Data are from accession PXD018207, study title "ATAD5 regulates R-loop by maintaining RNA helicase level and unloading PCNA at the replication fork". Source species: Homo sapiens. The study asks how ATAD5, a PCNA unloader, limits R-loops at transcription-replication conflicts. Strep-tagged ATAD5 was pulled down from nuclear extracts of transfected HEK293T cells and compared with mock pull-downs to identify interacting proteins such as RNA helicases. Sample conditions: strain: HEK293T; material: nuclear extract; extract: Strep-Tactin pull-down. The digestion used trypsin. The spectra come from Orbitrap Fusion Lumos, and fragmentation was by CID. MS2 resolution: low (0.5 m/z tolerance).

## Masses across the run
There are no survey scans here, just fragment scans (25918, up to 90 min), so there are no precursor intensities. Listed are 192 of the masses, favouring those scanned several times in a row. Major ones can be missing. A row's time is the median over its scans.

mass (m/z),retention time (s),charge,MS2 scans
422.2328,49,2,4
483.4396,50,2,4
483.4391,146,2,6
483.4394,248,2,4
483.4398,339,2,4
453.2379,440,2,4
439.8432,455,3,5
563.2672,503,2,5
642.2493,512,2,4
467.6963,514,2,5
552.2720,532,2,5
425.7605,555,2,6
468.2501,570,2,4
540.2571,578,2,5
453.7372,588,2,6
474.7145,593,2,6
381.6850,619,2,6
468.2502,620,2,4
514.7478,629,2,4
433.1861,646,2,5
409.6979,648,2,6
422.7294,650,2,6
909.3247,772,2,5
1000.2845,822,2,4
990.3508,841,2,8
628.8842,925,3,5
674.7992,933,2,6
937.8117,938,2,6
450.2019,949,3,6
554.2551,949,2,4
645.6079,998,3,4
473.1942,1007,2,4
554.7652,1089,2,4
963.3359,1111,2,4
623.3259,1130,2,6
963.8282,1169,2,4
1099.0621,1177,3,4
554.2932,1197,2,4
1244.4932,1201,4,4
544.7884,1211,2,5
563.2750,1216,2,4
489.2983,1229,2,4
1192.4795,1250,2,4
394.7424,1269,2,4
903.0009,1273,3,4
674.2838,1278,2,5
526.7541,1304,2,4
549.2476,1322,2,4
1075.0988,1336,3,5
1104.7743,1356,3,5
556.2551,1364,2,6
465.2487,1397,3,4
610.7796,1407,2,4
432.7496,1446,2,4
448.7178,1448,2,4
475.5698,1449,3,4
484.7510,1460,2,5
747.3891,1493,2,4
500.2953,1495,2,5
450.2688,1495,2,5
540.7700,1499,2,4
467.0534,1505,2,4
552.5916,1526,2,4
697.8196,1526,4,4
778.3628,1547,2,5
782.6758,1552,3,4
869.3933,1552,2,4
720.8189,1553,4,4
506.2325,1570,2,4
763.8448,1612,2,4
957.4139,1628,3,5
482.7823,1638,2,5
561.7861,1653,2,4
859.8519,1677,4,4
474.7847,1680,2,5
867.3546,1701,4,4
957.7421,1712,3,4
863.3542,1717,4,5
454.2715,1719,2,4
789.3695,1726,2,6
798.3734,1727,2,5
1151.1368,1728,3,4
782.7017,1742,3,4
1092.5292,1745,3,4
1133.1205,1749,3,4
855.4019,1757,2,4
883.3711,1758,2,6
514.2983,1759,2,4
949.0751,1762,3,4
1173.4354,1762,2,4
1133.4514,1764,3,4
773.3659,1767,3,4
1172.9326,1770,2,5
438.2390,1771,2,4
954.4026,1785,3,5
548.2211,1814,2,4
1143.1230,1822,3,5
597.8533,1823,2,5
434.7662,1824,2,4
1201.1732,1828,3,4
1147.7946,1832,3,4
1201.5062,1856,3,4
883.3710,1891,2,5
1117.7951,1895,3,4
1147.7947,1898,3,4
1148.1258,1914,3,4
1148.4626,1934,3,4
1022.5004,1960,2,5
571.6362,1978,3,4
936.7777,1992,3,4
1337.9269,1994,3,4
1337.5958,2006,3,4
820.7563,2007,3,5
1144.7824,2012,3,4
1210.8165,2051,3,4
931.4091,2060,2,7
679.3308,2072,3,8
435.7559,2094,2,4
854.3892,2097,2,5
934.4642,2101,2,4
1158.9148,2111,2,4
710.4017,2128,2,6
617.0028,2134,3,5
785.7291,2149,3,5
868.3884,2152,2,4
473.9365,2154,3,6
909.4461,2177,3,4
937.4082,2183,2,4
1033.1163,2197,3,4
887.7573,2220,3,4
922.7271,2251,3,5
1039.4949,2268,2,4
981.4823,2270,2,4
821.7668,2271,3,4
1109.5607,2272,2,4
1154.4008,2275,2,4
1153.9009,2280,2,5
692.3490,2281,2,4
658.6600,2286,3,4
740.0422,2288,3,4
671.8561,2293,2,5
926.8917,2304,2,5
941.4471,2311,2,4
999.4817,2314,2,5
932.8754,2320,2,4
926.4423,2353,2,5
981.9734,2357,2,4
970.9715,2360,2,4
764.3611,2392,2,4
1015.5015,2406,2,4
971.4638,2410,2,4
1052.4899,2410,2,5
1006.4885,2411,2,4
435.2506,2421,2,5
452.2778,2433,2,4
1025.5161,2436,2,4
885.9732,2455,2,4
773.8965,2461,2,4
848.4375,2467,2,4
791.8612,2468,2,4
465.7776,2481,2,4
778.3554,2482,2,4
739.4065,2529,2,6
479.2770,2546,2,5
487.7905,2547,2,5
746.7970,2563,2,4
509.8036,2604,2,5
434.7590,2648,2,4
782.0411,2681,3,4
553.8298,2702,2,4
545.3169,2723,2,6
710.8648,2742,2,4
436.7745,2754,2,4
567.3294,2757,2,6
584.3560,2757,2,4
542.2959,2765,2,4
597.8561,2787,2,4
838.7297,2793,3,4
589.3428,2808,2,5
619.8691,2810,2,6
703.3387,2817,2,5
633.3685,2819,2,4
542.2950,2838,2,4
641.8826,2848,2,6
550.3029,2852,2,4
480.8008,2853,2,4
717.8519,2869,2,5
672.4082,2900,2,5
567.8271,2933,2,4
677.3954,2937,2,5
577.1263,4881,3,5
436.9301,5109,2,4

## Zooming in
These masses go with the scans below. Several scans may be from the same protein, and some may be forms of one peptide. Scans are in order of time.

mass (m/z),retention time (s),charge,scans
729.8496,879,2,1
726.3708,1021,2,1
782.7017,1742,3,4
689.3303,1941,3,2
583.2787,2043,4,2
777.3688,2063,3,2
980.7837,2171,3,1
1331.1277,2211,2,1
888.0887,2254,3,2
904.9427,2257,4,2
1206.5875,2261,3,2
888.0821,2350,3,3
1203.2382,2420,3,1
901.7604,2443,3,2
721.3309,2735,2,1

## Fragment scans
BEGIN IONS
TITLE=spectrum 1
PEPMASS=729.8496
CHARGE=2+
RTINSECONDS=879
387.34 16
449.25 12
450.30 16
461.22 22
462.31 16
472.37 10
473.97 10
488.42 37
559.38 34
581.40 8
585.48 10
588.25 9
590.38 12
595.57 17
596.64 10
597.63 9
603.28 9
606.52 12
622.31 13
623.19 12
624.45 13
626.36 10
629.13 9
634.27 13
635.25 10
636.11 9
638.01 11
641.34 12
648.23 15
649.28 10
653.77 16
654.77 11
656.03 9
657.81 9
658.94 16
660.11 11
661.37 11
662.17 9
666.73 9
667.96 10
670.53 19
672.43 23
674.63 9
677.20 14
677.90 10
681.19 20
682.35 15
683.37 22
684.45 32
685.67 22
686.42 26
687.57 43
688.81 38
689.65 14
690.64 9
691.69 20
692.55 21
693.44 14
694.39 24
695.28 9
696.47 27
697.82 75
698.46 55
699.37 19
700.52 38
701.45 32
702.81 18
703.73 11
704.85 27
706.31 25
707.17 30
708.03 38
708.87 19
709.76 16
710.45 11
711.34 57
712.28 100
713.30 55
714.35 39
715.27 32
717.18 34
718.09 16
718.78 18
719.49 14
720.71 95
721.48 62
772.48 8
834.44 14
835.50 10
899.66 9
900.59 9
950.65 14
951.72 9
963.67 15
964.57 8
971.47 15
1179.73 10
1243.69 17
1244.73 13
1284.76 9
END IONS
Suggested sequence: SKC(triox)EEM(ox)KATVIR [85%]
Marked peaks:
parent-H2O++	720.71
y6	687.57
y4	488.42
y5	559.38
y10	1243.69
y3	387.34
y8	963.67
b8	971.47
y7	834.44
y10 iso1	1244.73
b11	1284.76
y8 iso1	964.57

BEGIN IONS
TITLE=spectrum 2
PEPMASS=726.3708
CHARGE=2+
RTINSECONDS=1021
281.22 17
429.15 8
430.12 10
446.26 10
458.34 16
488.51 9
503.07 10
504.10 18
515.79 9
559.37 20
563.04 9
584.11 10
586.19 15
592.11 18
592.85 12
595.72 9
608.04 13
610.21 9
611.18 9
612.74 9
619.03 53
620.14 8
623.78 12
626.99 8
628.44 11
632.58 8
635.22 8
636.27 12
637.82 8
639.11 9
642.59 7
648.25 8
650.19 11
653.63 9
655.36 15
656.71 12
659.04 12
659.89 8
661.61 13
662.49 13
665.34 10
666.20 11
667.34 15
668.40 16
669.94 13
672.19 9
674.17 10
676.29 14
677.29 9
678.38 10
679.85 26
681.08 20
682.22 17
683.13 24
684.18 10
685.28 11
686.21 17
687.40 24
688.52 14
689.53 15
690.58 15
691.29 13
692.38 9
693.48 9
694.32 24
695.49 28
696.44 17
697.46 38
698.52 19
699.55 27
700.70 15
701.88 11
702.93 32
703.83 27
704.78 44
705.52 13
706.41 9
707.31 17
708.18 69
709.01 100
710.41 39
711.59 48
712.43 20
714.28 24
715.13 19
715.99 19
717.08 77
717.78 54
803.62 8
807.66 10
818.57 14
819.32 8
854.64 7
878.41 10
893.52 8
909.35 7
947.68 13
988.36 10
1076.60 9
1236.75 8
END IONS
Relative to scan 1, the neutral mass is about 6.96 Da lighter. Recurring here: that scan's y4, y5 and y6. Moved by the same mass: that scan's y10 to 1236.75.
Suggested sequence: SKC(cam)EEMKATVIR [99%]
Marked peaks:
parent-H2O++	717.08
y10++	619.03
y6	687.40
y5	559.37
y7	818.57
y6 iso1	688.52
y8	947.68
y9	1076.60
y4	488.51
y10	1236.75
b7	893.52

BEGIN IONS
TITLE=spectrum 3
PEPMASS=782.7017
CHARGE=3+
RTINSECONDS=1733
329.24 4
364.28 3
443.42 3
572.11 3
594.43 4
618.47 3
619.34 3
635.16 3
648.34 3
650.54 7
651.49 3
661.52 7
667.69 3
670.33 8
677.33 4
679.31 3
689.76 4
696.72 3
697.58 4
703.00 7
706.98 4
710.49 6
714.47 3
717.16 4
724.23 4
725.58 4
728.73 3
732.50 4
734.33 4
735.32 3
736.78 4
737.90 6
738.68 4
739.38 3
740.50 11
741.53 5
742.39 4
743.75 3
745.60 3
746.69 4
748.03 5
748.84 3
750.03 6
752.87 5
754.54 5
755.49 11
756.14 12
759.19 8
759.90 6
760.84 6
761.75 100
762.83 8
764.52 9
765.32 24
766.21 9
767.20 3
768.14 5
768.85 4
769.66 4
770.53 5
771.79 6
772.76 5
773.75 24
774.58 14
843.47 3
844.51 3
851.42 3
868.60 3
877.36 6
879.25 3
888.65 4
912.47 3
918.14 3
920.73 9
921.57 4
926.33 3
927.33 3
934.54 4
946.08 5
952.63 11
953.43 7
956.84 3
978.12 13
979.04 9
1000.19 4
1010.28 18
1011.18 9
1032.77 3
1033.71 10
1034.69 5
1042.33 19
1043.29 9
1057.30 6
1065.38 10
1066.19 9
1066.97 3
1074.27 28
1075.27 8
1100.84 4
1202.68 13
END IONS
Suggested sequence: AKQDM(ox)AC(cam)LIREYQEVM(ox)NSK [99%]
Marked peaks:
y17++	1074.27
y16++	1010.28
y15++	952.63
b8	934.54
y7	851.42

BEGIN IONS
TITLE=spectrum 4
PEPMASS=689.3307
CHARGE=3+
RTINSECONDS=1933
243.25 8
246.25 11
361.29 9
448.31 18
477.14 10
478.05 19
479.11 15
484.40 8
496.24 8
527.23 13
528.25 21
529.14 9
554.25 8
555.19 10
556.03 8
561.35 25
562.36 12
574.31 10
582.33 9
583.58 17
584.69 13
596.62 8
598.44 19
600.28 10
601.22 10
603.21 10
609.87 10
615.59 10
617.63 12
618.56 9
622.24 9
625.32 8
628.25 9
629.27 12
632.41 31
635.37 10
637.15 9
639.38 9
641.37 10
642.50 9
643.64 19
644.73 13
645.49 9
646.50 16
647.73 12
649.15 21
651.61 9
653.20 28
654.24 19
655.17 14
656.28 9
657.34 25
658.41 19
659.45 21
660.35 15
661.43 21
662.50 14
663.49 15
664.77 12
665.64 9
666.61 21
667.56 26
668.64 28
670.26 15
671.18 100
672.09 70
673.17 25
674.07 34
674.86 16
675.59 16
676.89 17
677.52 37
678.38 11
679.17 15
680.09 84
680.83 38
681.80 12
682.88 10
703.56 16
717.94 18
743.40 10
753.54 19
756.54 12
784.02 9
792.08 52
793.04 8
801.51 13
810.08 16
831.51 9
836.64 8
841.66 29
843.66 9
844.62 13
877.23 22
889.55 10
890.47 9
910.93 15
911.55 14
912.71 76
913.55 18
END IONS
Suggested sequence: LEAAVAQSEQQGEAALSDAR, carrying a sodium ion in place of a proton (+21.982 Da) at an undetermined site [90%]
Marked peaks:
y18++	912.71
y15++	792.08
y6	632.41
y16++	841.66
y5	561.35
b14++	717.94
y4	448.31
b16++	810.08
b18++	910.93
y5 iso1	562.36
y14++	756.54
y2	246.25
b6	555.19
y3	361.29
b5	484.40

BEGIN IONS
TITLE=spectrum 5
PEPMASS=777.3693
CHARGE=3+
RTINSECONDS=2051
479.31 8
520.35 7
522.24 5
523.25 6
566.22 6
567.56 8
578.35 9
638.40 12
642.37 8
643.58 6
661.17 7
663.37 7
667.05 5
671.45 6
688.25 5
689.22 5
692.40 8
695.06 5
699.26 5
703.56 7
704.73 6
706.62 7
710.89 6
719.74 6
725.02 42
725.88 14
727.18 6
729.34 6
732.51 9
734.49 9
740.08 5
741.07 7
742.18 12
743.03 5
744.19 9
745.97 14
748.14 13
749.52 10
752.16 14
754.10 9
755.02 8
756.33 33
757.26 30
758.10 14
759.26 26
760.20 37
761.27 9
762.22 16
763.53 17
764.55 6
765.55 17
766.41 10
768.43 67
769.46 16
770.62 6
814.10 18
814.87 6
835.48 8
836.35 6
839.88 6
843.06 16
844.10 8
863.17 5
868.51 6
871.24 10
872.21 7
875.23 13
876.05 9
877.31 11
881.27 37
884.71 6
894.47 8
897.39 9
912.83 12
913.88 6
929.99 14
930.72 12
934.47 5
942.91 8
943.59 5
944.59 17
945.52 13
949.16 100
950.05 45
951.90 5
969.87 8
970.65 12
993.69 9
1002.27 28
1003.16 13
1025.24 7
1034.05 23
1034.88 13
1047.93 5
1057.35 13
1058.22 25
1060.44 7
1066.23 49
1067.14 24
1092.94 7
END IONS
Relative to scan 3, this peptide measures about 16.00 Da lighter. The peaks in common include that scan's b8. Moved by the same mass, divided by the ion's charge: scan 3's y15++ to 944.59, y16++ to 1002.27, y17++ to 1066.23.
Suggested sequence: AKQDM(ox)AC(cam)LIREYQEVMNSK [90%]
Marked peaks:
y17++	1066.23
y16++	1002.27
y15++	944.59
y14++	871.24
y5	578.35
y4	479.31
b6	661.17
b8	934.47

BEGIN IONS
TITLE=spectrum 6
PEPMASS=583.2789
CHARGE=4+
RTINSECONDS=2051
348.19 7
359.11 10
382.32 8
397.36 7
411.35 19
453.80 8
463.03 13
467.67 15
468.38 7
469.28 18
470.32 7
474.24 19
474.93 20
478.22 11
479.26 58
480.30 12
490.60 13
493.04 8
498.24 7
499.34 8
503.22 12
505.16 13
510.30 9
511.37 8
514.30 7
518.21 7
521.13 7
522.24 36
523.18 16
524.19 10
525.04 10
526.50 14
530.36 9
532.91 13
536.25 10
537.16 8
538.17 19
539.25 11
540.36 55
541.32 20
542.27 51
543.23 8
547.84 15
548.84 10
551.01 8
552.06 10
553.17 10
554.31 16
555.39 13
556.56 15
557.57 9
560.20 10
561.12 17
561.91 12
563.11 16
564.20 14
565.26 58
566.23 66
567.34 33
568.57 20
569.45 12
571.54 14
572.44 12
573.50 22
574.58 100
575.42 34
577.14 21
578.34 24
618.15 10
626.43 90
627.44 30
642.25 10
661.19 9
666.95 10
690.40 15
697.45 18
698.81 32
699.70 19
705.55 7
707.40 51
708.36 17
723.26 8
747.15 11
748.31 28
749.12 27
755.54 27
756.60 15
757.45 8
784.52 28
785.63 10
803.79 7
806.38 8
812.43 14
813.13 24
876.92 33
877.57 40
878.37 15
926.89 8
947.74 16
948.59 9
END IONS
Same neutral mass as scan 5, at another charge and at about the same time. The peaks in common include scan 5's b6, y4 and y5.
Suggested sequence: AKQDM(ox)AC(cam)LIREYQEVMNSK [99%]
Marked peaks:
y4	479.26
b13+++	542.27
y6	707.40
b14++	876.92
y11++	698.81
y12++	755.54
y5	578.34
y6 iso1	708.36
b13++	812.43
y4 iso1	480.30
b11++	666.95
b6	661.19
y3	348.19

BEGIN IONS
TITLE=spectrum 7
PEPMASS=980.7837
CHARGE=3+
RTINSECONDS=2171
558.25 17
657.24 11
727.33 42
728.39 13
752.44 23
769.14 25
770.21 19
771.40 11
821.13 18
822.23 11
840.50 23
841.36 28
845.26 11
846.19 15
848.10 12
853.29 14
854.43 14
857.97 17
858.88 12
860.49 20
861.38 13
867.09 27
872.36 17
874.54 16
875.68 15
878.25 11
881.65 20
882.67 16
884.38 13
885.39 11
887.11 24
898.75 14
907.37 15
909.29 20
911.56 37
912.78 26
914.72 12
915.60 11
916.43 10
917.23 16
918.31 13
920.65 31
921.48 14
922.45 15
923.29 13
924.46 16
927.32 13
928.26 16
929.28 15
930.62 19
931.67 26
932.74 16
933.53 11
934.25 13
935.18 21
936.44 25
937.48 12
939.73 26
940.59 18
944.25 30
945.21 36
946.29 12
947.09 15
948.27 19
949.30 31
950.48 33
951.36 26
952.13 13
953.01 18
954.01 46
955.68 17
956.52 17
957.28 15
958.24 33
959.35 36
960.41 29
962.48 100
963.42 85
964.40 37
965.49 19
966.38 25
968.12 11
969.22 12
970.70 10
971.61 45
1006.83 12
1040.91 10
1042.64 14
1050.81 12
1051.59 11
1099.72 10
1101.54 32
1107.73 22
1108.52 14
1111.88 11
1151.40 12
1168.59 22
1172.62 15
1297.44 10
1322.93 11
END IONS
Suggested sequence: C(cam)QNSKLEAAVAQSEQQGEAALSDARC(triox)K [30%]
Marked peaks:
y6	727.33
y8	911.56
b10	1101.54
y17++	920.65
b16++	887.11
y7	840.50
b21++	1107.73
y11	1168.59
b7	860.49
y15++	821.13
b11	1172.62
y6 iso1	728.39
b7 iso1	861.38

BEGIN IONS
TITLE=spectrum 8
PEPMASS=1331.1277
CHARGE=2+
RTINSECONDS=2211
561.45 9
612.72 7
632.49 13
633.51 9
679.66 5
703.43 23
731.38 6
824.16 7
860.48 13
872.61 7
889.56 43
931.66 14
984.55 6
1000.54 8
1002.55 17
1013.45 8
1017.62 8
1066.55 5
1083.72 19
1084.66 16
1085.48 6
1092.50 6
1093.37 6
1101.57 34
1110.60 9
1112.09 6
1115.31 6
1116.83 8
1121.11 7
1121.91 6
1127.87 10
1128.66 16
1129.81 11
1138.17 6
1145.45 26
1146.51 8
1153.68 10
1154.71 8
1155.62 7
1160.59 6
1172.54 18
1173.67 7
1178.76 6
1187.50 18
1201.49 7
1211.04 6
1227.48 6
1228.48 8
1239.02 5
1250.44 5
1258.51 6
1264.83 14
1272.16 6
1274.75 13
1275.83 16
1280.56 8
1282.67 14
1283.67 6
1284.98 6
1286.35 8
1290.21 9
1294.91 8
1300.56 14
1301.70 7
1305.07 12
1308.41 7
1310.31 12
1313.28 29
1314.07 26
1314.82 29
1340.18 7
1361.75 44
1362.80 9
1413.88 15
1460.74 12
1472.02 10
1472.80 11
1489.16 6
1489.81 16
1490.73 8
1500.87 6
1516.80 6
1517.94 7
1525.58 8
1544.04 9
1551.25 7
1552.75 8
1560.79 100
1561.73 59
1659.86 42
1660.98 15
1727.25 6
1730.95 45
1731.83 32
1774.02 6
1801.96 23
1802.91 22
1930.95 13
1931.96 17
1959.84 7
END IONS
Suggested sequence: C(cam)QNSKLEAAVAQSEQQGEAALSDAR [99%]
Marked peaks:
y15	1560.79
y15 iso1	1561.73
y17	1730.95
y13	1361.75
y9	889.56
y16	1659.86
b10	1101.57
y17 iso1	1731.83
y18	1801.96
y7	703.43
y18 iso1	1802.91
b10-H2O	1083.72
b11	1172.54
y19 iso1	1931.96
b9	1002.55
y11-NH3	1128.66
y14	1489.81
y16 iso1	1660.98
b12	1300.56
b12-H2O	1282.67
y6	632.49
y19	1930.95
y12	1274.75
b7	860.48
y11-NH3 iso1	1129.81
y14-NH3	1472.80
y13 iso1	1362.80
y5	561.45
y14 iso1	1490.73
y10-NH3	1000.54
y10	1017.62
b11 iso1	1173.67
b12 iso1	1301.70
b14 iso1	1517.94
b6	731.38
b14	1516.80
b9-H2O	984.55

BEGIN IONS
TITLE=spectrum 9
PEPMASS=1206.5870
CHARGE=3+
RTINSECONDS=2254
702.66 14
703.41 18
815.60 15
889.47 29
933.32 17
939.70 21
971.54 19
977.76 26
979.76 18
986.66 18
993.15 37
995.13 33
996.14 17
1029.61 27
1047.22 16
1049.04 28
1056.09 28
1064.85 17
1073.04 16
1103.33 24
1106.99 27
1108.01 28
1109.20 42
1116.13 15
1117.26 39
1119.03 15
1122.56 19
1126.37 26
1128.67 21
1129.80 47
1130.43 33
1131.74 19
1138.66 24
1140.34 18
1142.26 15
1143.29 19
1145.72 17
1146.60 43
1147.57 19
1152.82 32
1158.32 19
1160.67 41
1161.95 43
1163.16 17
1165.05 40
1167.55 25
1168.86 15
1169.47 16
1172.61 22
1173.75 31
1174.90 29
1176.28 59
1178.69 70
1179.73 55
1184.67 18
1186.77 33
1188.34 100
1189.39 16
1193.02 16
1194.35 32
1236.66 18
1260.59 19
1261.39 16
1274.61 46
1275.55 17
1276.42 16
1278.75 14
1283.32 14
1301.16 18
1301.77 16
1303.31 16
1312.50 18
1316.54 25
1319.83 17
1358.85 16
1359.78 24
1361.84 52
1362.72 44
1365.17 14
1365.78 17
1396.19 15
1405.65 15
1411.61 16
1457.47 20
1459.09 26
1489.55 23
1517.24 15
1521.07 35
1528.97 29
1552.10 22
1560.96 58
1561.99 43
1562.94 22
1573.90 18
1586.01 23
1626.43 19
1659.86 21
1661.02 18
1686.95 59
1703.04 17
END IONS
Suggested sequence: LTAEVENAKC(cam)QN(deam)SKLEAAVAQSEQQGEAALSDAR [30%] or LTAEVENAKC(cam)Q(deam)NSKLEAAVAQSEQQGEAALSDAR [20%] or LTAEVEN(deam)AKC(cam)QNSKLEAAVAQSEQQGEAALSDAR [20%]
Same sequence; the site is what is uncertain.
Marked peaks, taking the likeliest candidate:
b32++	1686.95
y15	1560.96
y13	1361.84
y12	1274.61
y13 iso1	1362.72
y15 iso1	1561.99
y22++	1130.43
y9	889.47
b12	1359.78
b30++	1586.01
y16	1659.86
y16 iso1	1661.02
y7	703.41
y11	1145.72
y12 iso1	1275.55

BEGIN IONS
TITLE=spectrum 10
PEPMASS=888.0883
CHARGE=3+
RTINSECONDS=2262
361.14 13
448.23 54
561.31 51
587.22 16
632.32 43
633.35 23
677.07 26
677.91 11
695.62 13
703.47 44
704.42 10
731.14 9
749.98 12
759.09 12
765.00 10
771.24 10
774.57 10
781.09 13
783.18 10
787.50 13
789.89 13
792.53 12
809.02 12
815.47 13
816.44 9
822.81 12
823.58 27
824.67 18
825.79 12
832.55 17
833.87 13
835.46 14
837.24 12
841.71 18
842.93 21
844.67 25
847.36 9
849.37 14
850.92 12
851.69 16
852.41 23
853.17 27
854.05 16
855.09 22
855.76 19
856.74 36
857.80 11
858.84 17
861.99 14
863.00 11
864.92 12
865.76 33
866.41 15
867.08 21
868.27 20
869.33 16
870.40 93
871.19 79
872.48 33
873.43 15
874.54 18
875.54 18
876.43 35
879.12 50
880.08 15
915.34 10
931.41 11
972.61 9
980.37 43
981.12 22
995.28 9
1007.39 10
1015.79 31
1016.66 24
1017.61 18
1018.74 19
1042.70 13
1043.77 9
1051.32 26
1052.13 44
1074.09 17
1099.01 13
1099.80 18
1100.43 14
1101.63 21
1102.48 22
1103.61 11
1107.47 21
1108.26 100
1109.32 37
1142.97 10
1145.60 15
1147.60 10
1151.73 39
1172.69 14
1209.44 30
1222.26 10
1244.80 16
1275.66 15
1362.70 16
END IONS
Suggested sequence: C(cam)QNSKLEAAVAQSEQQGEAALSDAR as its M+1 isotope [60%] or C(cam)QNSKLEAAVAQSEQ(deam)QGEAALSDAR [10%] or C(cam)QNSKLEAAVAQSEQQ(deam)GEAALSDAR [10%]
Marked peaks, taking the likeliest candidate:
y4	448.23
y5	561.31
y7	703.47
b18++	980.37
y6	632.32
y17++	865.76
b19++	1015.79
b20++	1051.32
y6 iso1	633.35
b10	1101.63
b21++	1107.47
y8	832.55
y11	1145.60
b11	1172.69
y15++	781.09
y3	361.14
b14++	759.09
b15++	822.81
b8	931.41
y7 iso1	704.42
b17++	915.34

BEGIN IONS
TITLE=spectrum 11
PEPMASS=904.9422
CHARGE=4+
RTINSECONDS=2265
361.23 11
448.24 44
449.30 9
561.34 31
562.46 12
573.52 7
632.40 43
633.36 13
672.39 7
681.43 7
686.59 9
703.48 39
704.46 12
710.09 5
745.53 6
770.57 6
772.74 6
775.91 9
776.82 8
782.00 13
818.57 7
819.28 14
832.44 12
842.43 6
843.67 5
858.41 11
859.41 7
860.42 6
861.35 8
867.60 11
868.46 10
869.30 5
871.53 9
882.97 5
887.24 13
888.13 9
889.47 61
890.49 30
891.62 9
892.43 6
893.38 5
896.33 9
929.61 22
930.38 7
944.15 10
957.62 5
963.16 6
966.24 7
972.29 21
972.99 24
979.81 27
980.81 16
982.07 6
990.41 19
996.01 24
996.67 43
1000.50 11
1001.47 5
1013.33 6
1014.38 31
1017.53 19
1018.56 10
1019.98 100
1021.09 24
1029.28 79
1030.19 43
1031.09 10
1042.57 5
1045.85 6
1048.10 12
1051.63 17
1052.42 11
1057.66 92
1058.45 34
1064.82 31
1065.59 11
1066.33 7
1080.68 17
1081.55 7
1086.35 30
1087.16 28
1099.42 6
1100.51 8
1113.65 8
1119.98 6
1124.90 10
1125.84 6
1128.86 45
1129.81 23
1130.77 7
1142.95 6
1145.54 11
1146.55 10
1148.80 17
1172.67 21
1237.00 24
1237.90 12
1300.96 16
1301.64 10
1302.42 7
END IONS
Relative to scan 8, this peptide measures about 955.50 Da heavier. Recurring here: scan 8's y5, y6, y7, y9 and y10.
Suggested sequence: LTAEVENAKC(cam)QNSKLEAAVAQSEQQGEAALSDAR [99%]
Marked peaks:
b19++	1029.28
y9	889.47
b21++	1128.86
y4	448.24
y6	632.40
y7	703.48
b20++	1064.82
y5	561.34
y9 iso1	890.49
b18++	979.81
y10	1017.53
b24++	1300.96
y6 iso1	633.36
y5 iso1	562.46
y8	832.44
y7 iso1	704.46
y3	361.23
y10-NH3	1000.50
y11	1145.54
y10 iso1	1018.56
b32+++	1124.90
b17++	944.15
y4 iso1	449.30
y13++	681.43
y14++	745.53
y10-NH3 iso1	1001.47

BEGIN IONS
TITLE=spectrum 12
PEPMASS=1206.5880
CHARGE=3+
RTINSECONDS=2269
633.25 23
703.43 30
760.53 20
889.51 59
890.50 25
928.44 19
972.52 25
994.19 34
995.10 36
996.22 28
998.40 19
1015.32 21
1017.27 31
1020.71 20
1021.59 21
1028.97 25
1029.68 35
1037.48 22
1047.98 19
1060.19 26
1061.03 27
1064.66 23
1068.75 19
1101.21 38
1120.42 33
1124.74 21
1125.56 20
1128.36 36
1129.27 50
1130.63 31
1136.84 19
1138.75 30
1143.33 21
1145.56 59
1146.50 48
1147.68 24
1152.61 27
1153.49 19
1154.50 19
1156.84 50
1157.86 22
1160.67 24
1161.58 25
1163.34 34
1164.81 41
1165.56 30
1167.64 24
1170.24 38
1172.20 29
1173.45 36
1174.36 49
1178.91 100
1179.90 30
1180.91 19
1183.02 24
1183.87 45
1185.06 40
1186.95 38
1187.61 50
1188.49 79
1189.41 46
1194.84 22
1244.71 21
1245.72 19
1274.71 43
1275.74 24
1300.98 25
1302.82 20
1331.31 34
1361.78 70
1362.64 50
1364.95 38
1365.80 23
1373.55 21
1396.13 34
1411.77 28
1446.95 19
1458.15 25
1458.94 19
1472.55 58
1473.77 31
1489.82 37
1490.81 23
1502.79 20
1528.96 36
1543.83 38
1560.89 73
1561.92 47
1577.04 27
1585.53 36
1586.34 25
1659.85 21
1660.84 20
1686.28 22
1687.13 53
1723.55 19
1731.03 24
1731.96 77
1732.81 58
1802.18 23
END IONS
Suggested sequence: LTAEVENAKC(cam)QNSKLEAAVAQSEQQGEAALSDAR as its M+1 isotope [65%] or LTAEVENAKC(cam)QNSKLEAAVAQSEQ(deam)QGEAALSDAR [15%]
Marked peaks, taking the likeliest candidate:
y15	1560.89
y13	1361.78
y9	889.51
y11	1145.56
y13 iso1	1362.64
y11 iso1	1146.50
y15 iso1	1561.92
y12	1274.71
b25++	1364.95
y14	1489.82
b30++	1585.53
b29++	1528.96
y25++	1331.31
y7	703.43
b22++	1172.20
y9 iso1	890.50
b27+++	972.52
b24++	1300.98
b27++	1458.15
y12 iso1	1275.74
y17	1731.03
b20++	1064.66
y14 iso1	1490.81
b32++	1686.28
b11	1244.71
y16	1659.85
y16 iso1	1660.84
b11 iso1	1245.72

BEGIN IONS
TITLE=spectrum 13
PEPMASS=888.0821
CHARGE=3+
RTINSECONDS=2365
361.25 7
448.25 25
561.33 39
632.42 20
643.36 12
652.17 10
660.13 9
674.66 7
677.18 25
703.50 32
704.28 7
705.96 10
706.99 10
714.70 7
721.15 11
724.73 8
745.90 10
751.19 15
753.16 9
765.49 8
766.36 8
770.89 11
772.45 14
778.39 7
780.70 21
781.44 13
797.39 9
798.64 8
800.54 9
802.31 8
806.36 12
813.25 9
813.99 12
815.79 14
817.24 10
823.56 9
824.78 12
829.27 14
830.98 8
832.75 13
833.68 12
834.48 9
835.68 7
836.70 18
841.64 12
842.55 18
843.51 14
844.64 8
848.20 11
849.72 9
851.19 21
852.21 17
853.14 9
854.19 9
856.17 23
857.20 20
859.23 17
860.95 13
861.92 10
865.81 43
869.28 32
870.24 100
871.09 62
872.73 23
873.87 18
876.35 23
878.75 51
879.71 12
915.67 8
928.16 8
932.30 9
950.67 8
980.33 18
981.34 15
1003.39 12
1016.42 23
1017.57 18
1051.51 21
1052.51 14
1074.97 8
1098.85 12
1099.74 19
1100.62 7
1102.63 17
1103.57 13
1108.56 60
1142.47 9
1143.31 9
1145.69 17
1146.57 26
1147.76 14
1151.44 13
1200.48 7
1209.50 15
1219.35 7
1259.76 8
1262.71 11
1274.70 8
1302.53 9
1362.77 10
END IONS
Suggested sequence: C(cam)QN(deam)SKLEAAVAQSEQQGEAALSDAR [50%] or C(cam)Q(deam)NSKLEAAVAQSEQQGEAALSDAR [40%]
Same sequence; the site is what is uncertain.
Marked peaks, taking the likeliest candidate:
b16-H2O++	878.75
y17++	865.81
y5	561.33
y7	703.50
y4	448.25
b20++	1051.51
y6	632.42
y10	1017.57
y11	1145.69
b10	1102.63
b10 iso1	1103.57
b15++	823.56
y21+++	724.73
y12	1274.70
y3	361.25

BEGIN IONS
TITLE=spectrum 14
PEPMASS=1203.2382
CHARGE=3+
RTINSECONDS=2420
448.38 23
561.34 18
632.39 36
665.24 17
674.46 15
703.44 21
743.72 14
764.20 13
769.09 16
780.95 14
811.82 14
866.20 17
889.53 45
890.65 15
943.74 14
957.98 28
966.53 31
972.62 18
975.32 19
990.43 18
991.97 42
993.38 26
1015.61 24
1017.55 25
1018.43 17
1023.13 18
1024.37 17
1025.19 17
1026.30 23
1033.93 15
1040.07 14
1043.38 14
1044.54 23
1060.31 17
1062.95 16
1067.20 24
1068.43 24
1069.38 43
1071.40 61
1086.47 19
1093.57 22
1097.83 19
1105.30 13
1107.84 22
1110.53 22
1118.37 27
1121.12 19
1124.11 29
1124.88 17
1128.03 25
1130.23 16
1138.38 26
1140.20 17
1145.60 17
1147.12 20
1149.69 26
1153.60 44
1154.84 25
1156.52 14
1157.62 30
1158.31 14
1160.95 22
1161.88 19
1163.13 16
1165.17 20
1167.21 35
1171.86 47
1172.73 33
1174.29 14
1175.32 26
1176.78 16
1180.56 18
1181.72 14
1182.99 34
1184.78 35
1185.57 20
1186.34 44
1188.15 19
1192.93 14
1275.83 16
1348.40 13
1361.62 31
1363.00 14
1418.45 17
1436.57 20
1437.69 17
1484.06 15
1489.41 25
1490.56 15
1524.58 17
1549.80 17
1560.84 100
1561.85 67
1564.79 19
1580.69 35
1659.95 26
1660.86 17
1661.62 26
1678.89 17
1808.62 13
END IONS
Against scan 11, this peptide measures about 9.05 Da lighter. Shared peaks include that scan's y4, y5, y6, y7, y9, y10 and y11. Moved by the same mass, divided by the ion's charge: scan 11's b18++ to 975.32, b20++ to 1060.31, b21++ to 1124.11.
Suggested sequence: LTAEVENAKC(triox)QNSKLEAAVAQSEQQGEAALSDAR [60%]
Marked peaks:
y15	1560.84
y15 iso1	1561.85
y9	889.53
y6	632.39
b30++	1580.69
y13	1361.62
b21++	1124.11
y16	1659.95
y10	1017.55
y4	448.38
y7	703.44
b13	1436.57
b14	1564.79
b18++	975.32
y21++	1086.47
y5	561.34
y10 iso1	1018.43
y11	1145.60
y17++	866.20
b13 iso1	1437.69
y16 iso1	1660.86
b29++	1524.58
b20++	1060.31
y22++	1130.23
y9 iso1	890.65
y15++	780.95

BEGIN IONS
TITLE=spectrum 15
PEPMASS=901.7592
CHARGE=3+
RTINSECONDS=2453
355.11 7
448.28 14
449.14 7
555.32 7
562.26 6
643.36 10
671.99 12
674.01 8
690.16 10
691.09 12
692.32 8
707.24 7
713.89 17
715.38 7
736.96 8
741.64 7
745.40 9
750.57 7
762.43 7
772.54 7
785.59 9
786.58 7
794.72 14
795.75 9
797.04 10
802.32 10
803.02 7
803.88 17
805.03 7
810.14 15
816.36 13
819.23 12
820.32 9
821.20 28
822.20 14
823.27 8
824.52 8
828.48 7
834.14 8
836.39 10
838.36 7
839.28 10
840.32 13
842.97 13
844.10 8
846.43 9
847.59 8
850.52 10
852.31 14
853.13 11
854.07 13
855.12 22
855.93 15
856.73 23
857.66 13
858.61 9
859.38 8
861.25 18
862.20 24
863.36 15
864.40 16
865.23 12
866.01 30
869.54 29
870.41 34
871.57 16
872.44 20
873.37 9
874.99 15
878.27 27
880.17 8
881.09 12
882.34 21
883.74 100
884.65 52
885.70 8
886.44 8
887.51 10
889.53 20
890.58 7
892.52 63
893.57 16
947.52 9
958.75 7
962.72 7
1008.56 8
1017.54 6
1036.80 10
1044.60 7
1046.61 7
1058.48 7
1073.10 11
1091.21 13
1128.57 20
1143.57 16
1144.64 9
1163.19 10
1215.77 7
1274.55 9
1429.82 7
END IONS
Suggested sequence: (ac)-C(cam)QNSKLEAAVAQSEQQGEAALSDAR [35%]
Marked peaks:
y18-H2O++	892.52
y17++	866.01
b21++ or y11-NH3	1128.57
y9	889.53
y9-NH3	872.44
b10	1143.57
y4	448.28
b12++	671.99
b19++	1036.80
y9-NH3 iso1	873.37
y14++ or a6	745.40
y12	1274.55
b10 iso1	1144.64
y9 iso1	890.58
b9	1044.60
b13++	715.38
b13	1429.82
y10	1017.54

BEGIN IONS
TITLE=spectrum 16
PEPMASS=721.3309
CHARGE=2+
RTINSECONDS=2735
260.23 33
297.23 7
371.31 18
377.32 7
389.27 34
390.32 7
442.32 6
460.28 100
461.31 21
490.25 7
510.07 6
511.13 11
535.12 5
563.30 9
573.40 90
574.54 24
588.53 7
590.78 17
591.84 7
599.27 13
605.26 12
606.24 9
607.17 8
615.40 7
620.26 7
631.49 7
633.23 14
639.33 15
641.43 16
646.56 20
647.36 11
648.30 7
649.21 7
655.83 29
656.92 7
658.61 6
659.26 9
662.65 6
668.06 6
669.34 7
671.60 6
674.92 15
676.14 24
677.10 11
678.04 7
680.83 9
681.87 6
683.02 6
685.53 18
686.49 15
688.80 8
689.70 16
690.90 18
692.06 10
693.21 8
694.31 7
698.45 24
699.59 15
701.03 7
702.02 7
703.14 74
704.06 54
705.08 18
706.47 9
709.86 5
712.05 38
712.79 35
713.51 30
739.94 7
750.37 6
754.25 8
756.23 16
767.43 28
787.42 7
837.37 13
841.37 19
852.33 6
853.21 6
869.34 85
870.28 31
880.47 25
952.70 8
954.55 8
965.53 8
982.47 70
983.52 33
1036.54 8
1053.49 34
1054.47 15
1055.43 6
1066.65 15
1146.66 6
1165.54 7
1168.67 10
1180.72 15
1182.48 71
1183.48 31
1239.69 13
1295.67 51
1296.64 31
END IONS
Suggested sequence: DLNM(ox)DC(triox)IIAEIK [90%]
Marked peaks:
y4	460.28
y5	573.40
b7	869.34
b10	1182.48
b8	982.47
b11	1295.67
parent-H2O++	712.05
b9	1053.49
y3	389.27
b8 iso1	983.52
y2	260.23
b7 iso1	870.28
b10 iso1	1183.48
b11 iso1	1296.64
y5 iso1	574.54
y4 iso1	461.31
a7	841.37
y3-H2O	371.31
b6	756.23
y6	686.49
b9 iso1	1054.47
y7	837.37
b5	605.26
b8-NH3	965.53
b9-NH3	1036.54
y3 iso1	390.32
b10-NH3	1165.54
b4	490.25
b7-NH3	852.33
y4-H2O	442.32

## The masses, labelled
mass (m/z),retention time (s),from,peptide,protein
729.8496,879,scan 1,SKC(triox)EEM(ox)KATVIR,"KRT86 (or a close relative), a contaminant"
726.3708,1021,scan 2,SKC(cam)EEMKATVIR,"KRT86 (or a close relative), a contaminant"
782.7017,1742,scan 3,AKQDM(ox)AC(cam)LIREYQEVM(ox)NSK,"KRT86 (or a close relative), a contaminant"
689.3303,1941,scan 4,"LEAAVAQSEQQGEAALSDAR plus a sodium ion in place of a proton (+21.982 Da), site not determined","KRT86 (or a close relative), a contaminant"
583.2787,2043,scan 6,AKQDM(ox)AC(cam)LIREYQEVMNSK,"KRT86 (or a close relative), a contaminant"
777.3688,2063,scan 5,AKQDM(ox)AC(cam)LIREYQEVMNSK,"KRT86 (or a close relative), a contaminant"
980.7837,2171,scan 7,C(cam)QNSKLEAAVAQSEQQGEAALSDARC(triox)K (only a guess),"KRT86 (or a close relative), a contaminant, if the peptide is right"
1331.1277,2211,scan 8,C(cam)QNSKLEAAVAQSEQQGEAALSDAR,"KRT86 (or a close relative), a contaminant"
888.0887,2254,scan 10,C(cam)QNSKLEAAVAQSEQQGEAALSDAR as its M+1 isotope (uncertain),"KRT86 (or a close relative), a contaminant, if the peptide is right"
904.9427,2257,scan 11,LTAEVENAKC(cam)QNSKLEAAVAQSEQQGEAALSDAR,"KRT86 (or a close relative), a contaminant"
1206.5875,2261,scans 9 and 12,LTAEVENAKC(cam)QNSKLEAAVAQSEQQGEAALSDAR as its M+1 isotope (uncertain),"KRT86 (or a close relative), a contaminant, if the peptide is right"
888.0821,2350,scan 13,C(cam)QN(deam)SKLEAAVAQSEQQGEAALSDAR (site uncertain),"KRT86 (or a close relative), a contaminant"
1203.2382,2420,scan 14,LTAEVENAKC(triox)QNSKLEAAVAQSEQQGEAALSDAR (uncertain),"KRT86 (or a close relative), a contaminant, if the peptide is right"
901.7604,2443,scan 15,(ac)-C(cam)QNSKLEAAVAQSEQQGEAALSDAR (only a guess),"KRT86 (or a close relative), a contaminant, if the peptide is right"
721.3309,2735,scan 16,DLNM(ox)DC(triox)IIAEIK,"KRT86 (or a close relative), a contaminant"

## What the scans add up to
- Scans 1, 2, 3, 4, 5, 6, 8, 11, 13 and 16: 6 peptides of Keratin, type II cuticular Hb6 (KRT86, O43790), a common contaminant. These scans cover residues 268-279, 299-310, 332-365 and 378-396 of its 486 residues. Each could also come from a close relative. Scans 7, 9, 10, 12, 14 and 15 may belong here too.